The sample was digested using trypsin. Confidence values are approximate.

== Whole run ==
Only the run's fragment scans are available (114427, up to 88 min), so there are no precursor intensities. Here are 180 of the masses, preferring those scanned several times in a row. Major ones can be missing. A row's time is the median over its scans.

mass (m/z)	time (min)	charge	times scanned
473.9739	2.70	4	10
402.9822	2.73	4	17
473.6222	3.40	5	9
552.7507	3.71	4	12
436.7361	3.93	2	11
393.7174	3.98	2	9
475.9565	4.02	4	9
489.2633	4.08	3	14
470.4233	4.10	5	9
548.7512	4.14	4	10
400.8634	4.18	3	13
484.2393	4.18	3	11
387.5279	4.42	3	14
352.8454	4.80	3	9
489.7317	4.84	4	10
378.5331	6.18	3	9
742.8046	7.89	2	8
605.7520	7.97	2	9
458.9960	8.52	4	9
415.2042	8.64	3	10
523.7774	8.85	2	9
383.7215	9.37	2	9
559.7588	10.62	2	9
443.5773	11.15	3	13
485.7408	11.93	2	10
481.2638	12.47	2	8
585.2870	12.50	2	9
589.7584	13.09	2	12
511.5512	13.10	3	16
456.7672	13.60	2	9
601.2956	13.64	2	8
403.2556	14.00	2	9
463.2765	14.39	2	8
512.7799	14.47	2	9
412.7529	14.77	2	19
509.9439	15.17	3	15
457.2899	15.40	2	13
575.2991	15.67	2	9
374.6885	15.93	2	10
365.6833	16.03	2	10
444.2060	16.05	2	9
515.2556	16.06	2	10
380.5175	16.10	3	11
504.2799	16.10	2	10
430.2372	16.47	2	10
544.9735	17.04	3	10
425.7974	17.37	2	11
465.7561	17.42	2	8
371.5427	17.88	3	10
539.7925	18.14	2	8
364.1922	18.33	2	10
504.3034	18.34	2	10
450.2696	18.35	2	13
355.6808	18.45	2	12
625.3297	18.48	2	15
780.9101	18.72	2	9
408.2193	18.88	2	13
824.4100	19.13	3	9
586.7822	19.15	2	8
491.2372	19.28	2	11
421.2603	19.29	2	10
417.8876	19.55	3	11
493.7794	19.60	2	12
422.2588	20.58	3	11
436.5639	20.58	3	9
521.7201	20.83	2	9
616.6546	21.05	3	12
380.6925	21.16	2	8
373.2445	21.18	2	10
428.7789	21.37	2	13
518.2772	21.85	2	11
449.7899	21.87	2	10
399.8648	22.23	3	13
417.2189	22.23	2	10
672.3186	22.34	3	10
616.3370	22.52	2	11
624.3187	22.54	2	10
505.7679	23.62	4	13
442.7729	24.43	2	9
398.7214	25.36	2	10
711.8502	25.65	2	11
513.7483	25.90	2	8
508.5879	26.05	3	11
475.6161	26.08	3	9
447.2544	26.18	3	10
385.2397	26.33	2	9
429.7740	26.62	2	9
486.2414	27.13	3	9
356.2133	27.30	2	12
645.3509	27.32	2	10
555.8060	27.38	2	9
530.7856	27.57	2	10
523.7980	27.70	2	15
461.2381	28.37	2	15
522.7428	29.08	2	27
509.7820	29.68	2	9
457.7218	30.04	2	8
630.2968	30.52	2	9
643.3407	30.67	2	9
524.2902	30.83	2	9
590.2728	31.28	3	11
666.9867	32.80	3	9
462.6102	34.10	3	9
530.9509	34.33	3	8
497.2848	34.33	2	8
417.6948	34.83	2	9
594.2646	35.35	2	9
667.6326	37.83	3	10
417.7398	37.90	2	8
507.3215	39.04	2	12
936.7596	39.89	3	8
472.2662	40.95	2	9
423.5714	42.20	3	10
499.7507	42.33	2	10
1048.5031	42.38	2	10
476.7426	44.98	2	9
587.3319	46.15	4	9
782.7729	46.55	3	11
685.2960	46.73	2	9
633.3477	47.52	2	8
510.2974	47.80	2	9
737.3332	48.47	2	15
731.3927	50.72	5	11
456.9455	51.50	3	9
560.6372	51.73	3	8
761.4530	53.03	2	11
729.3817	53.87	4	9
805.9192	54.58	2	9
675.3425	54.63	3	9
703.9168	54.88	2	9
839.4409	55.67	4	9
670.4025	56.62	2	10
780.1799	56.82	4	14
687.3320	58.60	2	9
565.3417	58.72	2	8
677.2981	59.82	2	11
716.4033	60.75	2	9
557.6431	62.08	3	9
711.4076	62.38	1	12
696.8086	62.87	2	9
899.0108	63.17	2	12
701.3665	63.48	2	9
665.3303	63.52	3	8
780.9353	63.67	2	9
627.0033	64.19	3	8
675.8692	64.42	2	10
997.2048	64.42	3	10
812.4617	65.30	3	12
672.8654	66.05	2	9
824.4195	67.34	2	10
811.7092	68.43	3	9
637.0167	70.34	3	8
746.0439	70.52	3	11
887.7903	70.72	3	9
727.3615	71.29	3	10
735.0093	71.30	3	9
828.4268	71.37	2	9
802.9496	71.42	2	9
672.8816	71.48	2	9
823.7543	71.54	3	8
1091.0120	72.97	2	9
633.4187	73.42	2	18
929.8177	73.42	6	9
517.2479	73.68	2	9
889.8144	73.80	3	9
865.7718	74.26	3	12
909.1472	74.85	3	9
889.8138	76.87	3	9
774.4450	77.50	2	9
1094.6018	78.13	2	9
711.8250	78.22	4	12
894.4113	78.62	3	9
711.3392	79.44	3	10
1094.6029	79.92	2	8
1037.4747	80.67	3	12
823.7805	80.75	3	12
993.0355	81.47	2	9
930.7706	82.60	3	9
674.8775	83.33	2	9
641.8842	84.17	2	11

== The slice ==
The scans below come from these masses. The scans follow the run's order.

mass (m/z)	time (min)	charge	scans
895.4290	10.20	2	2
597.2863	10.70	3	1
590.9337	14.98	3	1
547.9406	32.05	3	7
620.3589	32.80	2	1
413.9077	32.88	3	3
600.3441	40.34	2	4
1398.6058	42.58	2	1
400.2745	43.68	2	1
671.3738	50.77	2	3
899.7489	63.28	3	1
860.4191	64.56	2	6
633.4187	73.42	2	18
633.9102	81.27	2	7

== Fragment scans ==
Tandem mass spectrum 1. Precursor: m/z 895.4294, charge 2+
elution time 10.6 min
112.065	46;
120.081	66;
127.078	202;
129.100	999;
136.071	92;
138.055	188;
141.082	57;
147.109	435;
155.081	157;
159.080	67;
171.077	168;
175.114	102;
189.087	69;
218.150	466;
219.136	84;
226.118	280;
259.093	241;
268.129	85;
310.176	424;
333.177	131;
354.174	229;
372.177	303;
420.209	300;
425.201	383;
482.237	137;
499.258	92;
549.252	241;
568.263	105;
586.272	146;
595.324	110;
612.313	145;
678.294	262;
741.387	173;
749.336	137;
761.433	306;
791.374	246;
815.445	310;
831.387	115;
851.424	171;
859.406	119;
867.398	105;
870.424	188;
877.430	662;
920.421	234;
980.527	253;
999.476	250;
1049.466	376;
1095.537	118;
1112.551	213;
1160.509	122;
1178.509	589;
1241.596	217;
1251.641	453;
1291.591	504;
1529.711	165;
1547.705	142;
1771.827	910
Explained peaks: 218.150 [y2]; 333.177 [y3]; 420.209 [y4]; 549.252 [y5]; 678.294 [y6]; 791.374 [y7]; 920.421 [y8]; 1049.466 [y9]; 1178.509 [y10]; 1291.591 [y11]; 1547.705 [y13]; 831.387 [y14++]; 499.258 [b4]; 741.387 [b6]; 870.424 [b7]; 999.476 [b8]; 1112.551 [b9]; 1241.596 [b10]; 1160.509 [y10-H2O]; 1529.711 [y13-H2O]; 226.118 [b2-NH3]; 354.174 [b3-NH3]; 482.237 [b4-NH3]; 595.324 [b5-NH3]; 1095.537 [b9-NH3]; 259.093 [internal EE]; 372.177 [internal LEE]
Match: KNQQLEEELEESDAK
P(correct): 99%

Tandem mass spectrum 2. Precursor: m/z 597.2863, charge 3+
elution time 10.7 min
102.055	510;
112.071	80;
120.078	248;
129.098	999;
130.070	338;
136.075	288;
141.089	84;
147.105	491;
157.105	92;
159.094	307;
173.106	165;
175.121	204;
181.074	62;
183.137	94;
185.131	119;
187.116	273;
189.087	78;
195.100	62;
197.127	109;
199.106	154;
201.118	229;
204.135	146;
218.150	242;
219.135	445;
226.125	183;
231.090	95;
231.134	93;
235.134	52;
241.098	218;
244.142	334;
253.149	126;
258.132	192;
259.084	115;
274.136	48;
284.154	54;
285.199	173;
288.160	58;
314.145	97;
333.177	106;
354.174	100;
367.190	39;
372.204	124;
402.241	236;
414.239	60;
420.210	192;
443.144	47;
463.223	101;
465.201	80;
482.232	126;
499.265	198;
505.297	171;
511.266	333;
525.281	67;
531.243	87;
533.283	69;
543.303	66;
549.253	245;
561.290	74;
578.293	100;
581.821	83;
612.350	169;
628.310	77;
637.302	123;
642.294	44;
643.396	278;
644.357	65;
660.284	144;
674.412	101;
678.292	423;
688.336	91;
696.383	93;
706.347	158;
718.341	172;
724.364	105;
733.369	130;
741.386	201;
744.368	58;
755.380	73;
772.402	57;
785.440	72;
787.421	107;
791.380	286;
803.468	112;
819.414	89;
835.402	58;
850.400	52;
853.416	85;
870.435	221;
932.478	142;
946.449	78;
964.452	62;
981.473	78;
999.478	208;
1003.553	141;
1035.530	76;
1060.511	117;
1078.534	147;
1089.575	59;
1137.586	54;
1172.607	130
The same neutral mass as scan 1, in a different charge state and at about the same time. Shared peaks include that scan's b7, b8, y2, y3, y4, y5, y6 and y7.
Explained peaks: 218.150 [y2]; 333.177 [y3]; 420.210 [y4]; 549.253 [y5]; 678.292 [y6]; 791.380 [y7]; 499.265 [b4]; 612.350 [b5]; 741.386 [b6]; 870.435 [b7]; 999.478 [b8]; 531.243 [y5-H2O]; 660.284 [y6-H2O]; 354.174 [b3-NH3]; 482.232 [b4-NH3]; 724.364 [b6-NH3]; 981.473 [b8-H2O]; 102.055 [imm(E)]
Match: KNQQLEEELEESDAK
P(correct): 99%

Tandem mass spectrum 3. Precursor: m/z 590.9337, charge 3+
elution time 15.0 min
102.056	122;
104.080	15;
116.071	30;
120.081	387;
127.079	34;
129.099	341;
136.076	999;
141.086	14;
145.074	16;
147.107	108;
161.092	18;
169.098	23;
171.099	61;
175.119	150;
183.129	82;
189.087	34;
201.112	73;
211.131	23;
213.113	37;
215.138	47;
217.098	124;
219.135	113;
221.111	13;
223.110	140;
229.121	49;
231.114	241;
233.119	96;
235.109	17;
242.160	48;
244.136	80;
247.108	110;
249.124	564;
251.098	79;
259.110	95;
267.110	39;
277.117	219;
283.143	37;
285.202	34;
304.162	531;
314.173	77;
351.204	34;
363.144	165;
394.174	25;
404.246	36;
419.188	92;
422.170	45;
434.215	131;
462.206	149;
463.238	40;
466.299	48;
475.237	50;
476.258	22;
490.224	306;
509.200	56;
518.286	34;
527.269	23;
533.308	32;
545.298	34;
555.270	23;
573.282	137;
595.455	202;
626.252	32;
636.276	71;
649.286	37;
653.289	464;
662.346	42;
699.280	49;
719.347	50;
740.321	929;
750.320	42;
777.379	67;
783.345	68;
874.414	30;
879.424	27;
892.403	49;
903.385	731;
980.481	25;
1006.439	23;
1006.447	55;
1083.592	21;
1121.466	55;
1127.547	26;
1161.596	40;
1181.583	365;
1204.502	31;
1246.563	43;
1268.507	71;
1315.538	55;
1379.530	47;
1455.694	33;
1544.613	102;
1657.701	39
Explained peaks: 533.308 [y4]; 662.346 [y5]; 777.379 [y6]; 892.403 [y7]; 1006.447 [y8]; 1121.466 [y9]; 1268.507 [y10]; 699.280 [y11++]; 1544.613 [y12]; 1657.701 [y13]; 285.202 [y2-H2O]; 1204.502 [y10-CH4SO]; 626.252 [y10-NH3++]; 1379.530 [y11-H2O]; 102.056 [imm(E)]; 120.081 [imm(F)]
Match: ILFEM(ox)DNDDEETRK
P(correct): 90%

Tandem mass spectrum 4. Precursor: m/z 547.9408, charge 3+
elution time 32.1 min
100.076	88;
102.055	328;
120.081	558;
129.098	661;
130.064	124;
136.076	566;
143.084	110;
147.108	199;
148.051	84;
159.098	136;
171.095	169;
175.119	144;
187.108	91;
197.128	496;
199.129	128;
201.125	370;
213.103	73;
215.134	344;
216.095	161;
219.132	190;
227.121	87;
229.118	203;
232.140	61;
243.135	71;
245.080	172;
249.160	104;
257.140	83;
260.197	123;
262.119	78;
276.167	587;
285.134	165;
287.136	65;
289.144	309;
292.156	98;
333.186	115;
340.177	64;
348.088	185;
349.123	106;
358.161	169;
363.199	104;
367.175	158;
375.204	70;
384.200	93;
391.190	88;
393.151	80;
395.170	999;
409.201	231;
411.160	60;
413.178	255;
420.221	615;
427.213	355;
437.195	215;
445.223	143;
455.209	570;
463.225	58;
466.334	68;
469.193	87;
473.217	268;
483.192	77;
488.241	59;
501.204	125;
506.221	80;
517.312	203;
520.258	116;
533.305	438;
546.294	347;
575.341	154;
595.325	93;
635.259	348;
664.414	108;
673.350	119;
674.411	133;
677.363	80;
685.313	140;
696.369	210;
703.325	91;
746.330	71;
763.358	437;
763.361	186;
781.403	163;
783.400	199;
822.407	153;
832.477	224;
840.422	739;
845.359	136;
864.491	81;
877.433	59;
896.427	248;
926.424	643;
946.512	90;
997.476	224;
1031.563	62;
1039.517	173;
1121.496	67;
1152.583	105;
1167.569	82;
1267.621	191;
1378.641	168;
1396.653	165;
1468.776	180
Explained peaks: 175.119 [y1]; 276.167 [y2]; 391.190 [y3]; 506.221 [y4]; 635.259 [y5]; 763.358 [y6]; 926.424 [y7]; 1039.517 [y8]; 520.258 [y8++]; 1152.583 [y9]; 1267.621 [y10]; 1396.653 [y11]; 243.135 [b2]; 746.330 [y6-NH3]; 455.209 [y7-NH3++]; 1378.641 [y11-H2O]; 469.193 [b4-H2O]; 102.055 [a1]; 358.161 [internal LED]; 136.076 [imm(Y)]
Match: ELEDLLYKEDDTR picked at isotope +3
P(correct): 90%

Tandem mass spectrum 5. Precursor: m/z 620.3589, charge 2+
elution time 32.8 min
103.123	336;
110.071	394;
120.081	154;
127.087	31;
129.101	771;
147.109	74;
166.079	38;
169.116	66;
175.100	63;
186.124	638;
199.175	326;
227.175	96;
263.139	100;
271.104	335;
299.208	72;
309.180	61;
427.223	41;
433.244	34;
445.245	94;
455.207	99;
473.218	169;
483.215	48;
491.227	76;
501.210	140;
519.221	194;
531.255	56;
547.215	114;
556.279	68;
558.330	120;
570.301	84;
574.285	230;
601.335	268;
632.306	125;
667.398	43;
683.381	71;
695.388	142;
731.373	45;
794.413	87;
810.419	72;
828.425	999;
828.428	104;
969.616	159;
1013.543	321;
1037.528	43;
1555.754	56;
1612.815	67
Explained peaks: 271.104 [y2]; 531.255 [y4]; 632.306 [y5]; 731.373 [y6]; 828.425 [y7]; 1013.543 [y9]; 227.175 [b2]; 969.616 [b9]; 810.419 [y7-H2O]; 299.208 [internal LGK]; 445.245 [internal PVTF]; 558.330 [internal PVTFL]; 695.388 [internal PVTFLH]; 110.071 [imm(H)]; 120.081 [imm(F)]
Match: LLGKPVTFLHD
P(correct): 99%

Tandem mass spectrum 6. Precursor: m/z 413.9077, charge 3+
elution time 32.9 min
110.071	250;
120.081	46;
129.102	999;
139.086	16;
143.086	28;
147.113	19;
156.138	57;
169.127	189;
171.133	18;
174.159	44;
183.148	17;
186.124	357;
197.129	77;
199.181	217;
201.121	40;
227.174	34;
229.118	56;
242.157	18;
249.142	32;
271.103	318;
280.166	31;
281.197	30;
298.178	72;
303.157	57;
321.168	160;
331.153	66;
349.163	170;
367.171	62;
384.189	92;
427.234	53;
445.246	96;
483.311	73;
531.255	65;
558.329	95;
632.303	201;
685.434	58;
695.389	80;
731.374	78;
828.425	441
The same neutral mass as scan 5, in a different charge state and at about the same time. Recurring here: scan 5's b2, y2, y4, y5, y6 and y7.
Explained peaks: 271.103 [y2]; 384.189 [y3]; 531.255 [y4]; 632.303 [y5]; 731.374 [y6]; 828.425 [y7]; 227.174 [b2]; 199.181 [a2]; 280.166 [internal PVT-H2O]; 298.178 [internal PVT]; 445.246 [internal PVTF]; 558.329 [internal PVTFL]; 695.389 [internal PVTFLH]; 110.071 [imm(H)]; 120.081 [imm(F)]
Match: LLGKPVTFLHD
P(correct): 99%

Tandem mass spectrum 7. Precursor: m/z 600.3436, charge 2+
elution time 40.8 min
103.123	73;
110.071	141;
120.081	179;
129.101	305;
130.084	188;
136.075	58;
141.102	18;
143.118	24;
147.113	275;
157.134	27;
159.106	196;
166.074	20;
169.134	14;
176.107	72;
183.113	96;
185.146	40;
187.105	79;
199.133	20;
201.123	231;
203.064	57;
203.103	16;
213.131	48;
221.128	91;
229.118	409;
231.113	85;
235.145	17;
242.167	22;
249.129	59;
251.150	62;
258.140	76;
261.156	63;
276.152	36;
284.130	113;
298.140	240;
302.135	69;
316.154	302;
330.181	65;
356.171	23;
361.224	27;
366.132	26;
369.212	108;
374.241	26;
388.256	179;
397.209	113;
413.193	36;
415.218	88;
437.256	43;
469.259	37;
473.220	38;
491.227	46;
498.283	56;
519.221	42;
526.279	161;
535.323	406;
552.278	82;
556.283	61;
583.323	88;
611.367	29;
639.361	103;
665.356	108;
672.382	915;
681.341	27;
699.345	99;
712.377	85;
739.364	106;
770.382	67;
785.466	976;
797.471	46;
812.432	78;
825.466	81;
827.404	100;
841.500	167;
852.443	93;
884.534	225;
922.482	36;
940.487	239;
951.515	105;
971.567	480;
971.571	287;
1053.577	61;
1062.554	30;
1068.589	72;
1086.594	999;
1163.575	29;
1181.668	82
Explained peaks: 147.113 [y1]; 388.256 [y4]; 535.323 [y5]; 672.382 [y6]; 785.466 [y7]; 884.534 [y8]; 971.567 [y9]; 1086.594 [y10]; 229.118 [b2]; 415.218 [b4]; 665.356 [b6]; 812.432 [b7]; 940.487 [b9]; 1053.577 [b10]; 129.101 [y1-H2O]; 130.084 [y1-NH3]; 1068.589 [y10-H2O]; 298.140 [b3-H2O]; 397.209 [b4-H2O]; 922.482 [b9-H2O]; 201.123 [a2]; 203.064 [internal DS]; 251.150 [internal LH]; 302.135 [internal DSV]; 356.171 [internal HFA]; 413.193 [internal HFAG]; 110.071 [imm(H)]; 120.081 [imm(F)]
Match: IDSVLHFAGLK
P(correct): 98%

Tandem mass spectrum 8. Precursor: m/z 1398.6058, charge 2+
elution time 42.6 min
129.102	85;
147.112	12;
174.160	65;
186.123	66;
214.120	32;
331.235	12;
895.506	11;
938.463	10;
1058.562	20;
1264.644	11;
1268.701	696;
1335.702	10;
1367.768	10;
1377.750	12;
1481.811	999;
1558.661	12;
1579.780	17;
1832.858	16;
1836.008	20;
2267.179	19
Explained peaks: no ion series assigned
Match: none found

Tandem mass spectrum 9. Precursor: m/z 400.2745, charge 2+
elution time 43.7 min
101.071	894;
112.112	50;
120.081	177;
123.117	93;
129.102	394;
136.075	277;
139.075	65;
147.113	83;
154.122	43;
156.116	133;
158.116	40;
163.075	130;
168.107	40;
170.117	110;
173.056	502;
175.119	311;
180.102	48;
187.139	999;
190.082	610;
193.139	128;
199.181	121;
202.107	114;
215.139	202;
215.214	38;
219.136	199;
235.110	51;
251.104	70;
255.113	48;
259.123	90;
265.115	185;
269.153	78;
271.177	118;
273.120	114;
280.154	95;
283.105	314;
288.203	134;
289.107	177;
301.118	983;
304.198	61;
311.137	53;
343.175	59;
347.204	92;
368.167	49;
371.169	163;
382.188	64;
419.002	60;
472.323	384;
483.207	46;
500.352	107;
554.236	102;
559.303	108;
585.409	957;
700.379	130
Explained peaks: 175.119 [y1]; 288.203 [y2]; 472.323 [y4]; 585.409 [y5]; 215.139 [b2]; 271.177 [y2-NH3]
Match: TLLAIIR
P(correct): 90%

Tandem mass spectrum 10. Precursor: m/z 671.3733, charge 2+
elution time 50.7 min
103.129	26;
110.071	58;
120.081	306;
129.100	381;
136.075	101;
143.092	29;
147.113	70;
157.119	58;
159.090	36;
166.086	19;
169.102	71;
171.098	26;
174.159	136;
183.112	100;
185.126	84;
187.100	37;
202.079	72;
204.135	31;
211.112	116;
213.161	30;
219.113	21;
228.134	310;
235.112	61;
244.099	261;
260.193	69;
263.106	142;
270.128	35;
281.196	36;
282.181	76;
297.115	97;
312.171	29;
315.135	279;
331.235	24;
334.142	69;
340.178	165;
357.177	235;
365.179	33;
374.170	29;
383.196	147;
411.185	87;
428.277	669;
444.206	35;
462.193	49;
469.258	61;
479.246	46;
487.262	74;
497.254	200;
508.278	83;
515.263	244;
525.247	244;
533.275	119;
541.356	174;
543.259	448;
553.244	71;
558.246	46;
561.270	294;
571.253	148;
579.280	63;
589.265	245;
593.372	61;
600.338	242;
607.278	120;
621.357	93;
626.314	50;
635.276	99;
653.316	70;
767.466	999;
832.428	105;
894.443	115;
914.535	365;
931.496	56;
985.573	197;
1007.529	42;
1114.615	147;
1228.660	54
Explained peaks: 147.113 [y1]; 331.235 [y3]; 767.466 [y7]; 914.535 [y8]; 985.573 [y9]; 1114.615 [y10]; 1228.660 [y11]; 228.134 [b2]; 357.177 [b3]; 411.185 [b4-NH3]; 282.181 [internal LPA]; 374.170 [internal FPE]; 508.278 [internal PELPA]; 621.357 [internal PELPAL]; 120.081 [imm(F)]
Match: INEAFPELPALK
P(correct): 99%

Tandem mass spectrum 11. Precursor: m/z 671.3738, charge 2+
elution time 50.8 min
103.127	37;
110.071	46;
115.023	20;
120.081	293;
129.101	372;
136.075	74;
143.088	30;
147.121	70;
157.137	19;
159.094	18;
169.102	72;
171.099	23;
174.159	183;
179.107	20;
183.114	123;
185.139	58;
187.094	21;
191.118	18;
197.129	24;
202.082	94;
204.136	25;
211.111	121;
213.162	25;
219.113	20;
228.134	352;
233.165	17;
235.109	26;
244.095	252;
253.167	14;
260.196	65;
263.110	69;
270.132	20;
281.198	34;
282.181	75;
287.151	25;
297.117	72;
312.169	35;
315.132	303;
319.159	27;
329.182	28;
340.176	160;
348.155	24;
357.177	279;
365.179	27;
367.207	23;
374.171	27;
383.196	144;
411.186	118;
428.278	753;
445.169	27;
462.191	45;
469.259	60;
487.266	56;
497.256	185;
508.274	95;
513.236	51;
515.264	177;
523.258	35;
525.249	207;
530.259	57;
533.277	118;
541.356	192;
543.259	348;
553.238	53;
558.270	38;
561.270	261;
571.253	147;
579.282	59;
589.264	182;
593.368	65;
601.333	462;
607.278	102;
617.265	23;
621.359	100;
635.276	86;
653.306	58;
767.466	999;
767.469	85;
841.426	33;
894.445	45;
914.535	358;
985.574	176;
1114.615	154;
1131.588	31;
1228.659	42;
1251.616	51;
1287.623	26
Same precursor as scan 10 and at about the same time. The peaks in common include scan 10's b2, b3, y7, y8, y9, y10 and y11.
Explained peaks: 260.196 [y2]; 767.466 [y7]; 914.535 [y8]; 985.574 [y9]; 1114.615 [y10]; 1228.659 [y11]; 228.134 [b2]; 357.177 [b3]; 129.101 [y1-H2O]; 411.186 [b4-NH3]; 329.182 [a3]; 282.181 [internal LPA]; 297.117 [internal NEA-H2O]; 315.132 [internal NEA]; 348.155 [internal EAF]; 374.171 [internal FPE]; 508.274 [internal PELPA]; 621.359 [internal PELPAL]; 120.081 [imm(F)]
Match: INEAFPELPALK
P(correct): 99%

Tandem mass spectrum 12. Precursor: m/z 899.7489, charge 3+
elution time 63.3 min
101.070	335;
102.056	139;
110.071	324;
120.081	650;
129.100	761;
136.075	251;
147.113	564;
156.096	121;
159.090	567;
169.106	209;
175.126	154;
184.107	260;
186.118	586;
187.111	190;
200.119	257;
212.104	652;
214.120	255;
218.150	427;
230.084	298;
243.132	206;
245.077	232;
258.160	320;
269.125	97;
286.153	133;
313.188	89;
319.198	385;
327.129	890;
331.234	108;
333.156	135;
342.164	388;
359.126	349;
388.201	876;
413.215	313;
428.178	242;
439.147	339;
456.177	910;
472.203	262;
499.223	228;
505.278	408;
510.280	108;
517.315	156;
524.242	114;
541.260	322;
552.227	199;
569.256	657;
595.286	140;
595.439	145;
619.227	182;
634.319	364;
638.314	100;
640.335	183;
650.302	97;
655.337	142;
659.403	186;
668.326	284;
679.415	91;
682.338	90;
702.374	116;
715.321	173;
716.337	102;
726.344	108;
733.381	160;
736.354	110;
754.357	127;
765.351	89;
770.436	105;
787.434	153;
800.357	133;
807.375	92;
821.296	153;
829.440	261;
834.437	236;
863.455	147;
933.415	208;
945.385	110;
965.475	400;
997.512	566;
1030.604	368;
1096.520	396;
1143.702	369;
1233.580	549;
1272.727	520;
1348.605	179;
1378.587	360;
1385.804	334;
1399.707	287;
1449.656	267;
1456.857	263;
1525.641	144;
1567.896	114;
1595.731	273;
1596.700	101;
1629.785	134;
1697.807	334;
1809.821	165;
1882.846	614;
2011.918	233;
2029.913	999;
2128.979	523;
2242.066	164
Explained peaks: 147.113 [y1]; 218.150 [y2]; 319.198 [y3]; 505.278 [y4]; 634.319 [y5]; 733.381 [y6]; 834.437 [y7]; 965.475 [y8]; 1096.520 [y9]; 1233.580 [y10]; 1348.605 [y11]; 1449.656 [y12]; 1596.700 [y13]; 1882.846 [y16]; 2029.913 [y17]; 2128.979 [y18]; 2242.066 [y19]; 212.104 [b2]; 327.129 [b3]; 456.177 [b4]; 569.256 [b5]; 668.326 [b6]; 933.415 [y16-NH3++]; 2011.918 [y17-H2O]; 439.147 [b4-NH3]; 552.227 [b5-NH3]; 184.107 [a2]; 428.178 [a4]; 541.260 [a5]; 243.132 [internal EL]; 245.077 [internal DE]; 333.156 [internal FGQ]; 472.203 [internal NDEL]; 101.070 [imm(Q)]; 102.056 [imm(E)]; 110.071 [imm(H)]; 120.081 [imm(F)]; 159.090 [imm(W)]
Match: PNDELVFGQTFTDHMMTVEWTAK
P(correct): 98%

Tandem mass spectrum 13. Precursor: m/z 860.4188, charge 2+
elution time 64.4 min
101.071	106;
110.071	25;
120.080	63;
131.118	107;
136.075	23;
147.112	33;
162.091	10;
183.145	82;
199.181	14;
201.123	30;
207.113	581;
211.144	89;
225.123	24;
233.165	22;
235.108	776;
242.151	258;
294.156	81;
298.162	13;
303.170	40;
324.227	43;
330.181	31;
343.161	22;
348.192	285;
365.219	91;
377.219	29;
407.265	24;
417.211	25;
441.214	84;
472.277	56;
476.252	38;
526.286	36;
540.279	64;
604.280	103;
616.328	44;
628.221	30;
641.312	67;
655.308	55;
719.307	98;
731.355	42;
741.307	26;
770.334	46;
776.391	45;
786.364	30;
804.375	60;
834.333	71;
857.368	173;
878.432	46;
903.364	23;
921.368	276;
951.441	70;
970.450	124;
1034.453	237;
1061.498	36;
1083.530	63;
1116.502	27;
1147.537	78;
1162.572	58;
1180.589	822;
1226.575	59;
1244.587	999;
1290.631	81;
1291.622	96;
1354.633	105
Explained peaks: 147.112 [y1]; 441.214 [y3]; 604.280 [y4]; 719.307 [y5]; 834.333 [y6]; 921.368 [y7]; 1034.453 [y8]; 1147.537 [y9]; 1244.587 [y10]; 235.108 [b2]; 348.192 [b3]; 476.252 [b4]; 377.219 [y3-CH4SO]; 540.279 [y4-CH4SO]; 655.308 [y5-CH4SO]; 770.334 [y6-CH4SO]; 857.368 [y7-CH4SO]; 903.364 [y7-H2O]; 970.450 [y8-CH4SO]; 1083.530 [y9-CH4SO]; 1180.589 [y10-CH4SO]; 1226.575 [y10-H2O]; 1354.633 [y11-H2O]; 330.181 [b3-H2O]; 207.113 [a2]; 201.123 [internal LS]; 211.144 [internal PL]; 242.151 [internal LQ]; 324.227 [internal PLL]; 526.286 [internal PLLSD]; 641.312 [internal PLLSDD]; 101.071 [imm(Q)]; 120.080 [imm(F)]; 136.075 [imm(Y)]
Match: SFLQPLLSDDYFM(ox)K
P(correct): 99%

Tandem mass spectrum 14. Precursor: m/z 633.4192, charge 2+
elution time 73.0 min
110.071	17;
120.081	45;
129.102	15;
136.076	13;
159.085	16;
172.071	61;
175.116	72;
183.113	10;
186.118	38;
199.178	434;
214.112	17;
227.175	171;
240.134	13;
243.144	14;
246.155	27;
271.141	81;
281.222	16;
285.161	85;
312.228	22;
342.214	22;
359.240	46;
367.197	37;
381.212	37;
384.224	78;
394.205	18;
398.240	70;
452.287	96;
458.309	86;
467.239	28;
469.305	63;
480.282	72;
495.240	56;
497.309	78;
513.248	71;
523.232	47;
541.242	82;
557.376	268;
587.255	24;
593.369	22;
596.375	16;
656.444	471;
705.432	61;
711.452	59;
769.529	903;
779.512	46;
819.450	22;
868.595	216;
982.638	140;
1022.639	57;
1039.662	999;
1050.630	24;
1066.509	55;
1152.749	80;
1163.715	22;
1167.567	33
Explained peaks: 175.116 [y1]; 246.155 [y2]; 359.240 [y3]; 458.309 [y4]; 557.376 [y5]; 656.444 [y6]; 769.529 [y7]; 868.595 [y8]; 982.638 [y9]; 1039.662 [y10]; 1152.749 [y11]; 227.175 [b2]; 398.240 [b4]; 497.309 [b5]; 342.214 [y3-NH3]; 1022.639 [y10-NH3]; 381.212 [b4-NH3]; 480.282 [b5-NH3]; 593.369 [b6-NH3]; 199.178 [a2]; 172.071 [internal GN]; 271.141 [internal GNV]; 312.228 [internal VLV]; 384.224 [internal LGNV]
Match: LLGNVLVVVLAR
P(correct): 65%
Other possibilities: LLGNVIVVVLAR (30%)
Mass alone cannot separate the I and L versions.

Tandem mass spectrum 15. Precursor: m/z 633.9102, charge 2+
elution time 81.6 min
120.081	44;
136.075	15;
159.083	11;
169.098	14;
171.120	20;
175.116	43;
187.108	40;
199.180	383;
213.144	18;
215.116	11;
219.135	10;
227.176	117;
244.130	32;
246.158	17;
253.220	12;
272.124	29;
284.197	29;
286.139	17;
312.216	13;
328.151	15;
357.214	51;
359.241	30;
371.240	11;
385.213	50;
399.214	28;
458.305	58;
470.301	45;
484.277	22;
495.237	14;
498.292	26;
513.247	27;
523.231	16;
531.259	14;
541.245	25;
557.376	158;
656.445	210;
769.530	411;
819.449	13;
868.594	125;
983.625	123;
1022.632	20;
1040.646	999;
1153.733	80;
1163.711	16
Explained peaks: 175.116 [y1]; 246.158 [y2]; 359.241 [y3]; 458.305 [y4]; 557.376 [y5]; 656.445 [y6]; 769.530 [y7]; 868.594 [y8]; 983.625 [y9]; 1040.646 [y10]; 1153.733 [y11]; 227.176 [b2]; 284.197 [b3]; 498.292 [b5]; 199.180 [a2]; 470.301 [a5]; 272.124 [internal GN(deam)V]; 286.139 [internal LGN(deam)]
Match: LLGN(deam)VLVVVLAR
P(correct): 90%
Other possibilities: LLGN(deam)VIVVVLAR (10%)
Mass alone cannot separate the I and L versions.

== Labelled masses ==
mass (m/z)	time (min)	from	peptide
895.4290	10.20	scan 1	KNQQLEEELEESDAK
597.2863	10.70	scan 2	KNQQLEEELEESDAK
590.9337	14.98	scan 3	ILFEM(ox)DNDDEETRK
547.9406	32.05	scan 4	ELEDLLYKEDDTR picked at isotope +3
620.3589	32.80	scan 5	LLGKPVTFLHD
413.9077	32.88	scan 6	LLGKPVTFLHD
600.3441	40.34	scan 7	IDSVLHFAGLK
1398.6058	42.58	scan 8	not assigned
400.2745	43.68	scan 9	TLLAIIR
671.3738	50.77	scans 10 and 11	INEAFPELPALK
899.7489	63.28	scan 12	PNDELVFGQTFTDHMMTVEWTAK
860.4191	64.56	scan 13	SFLQPLLSDDYFM(ox)K
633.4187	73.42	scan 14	LLGNVLVVVLAR (I or L uncertain)
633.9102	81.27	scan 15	LLGN(deam)VLVVVLAR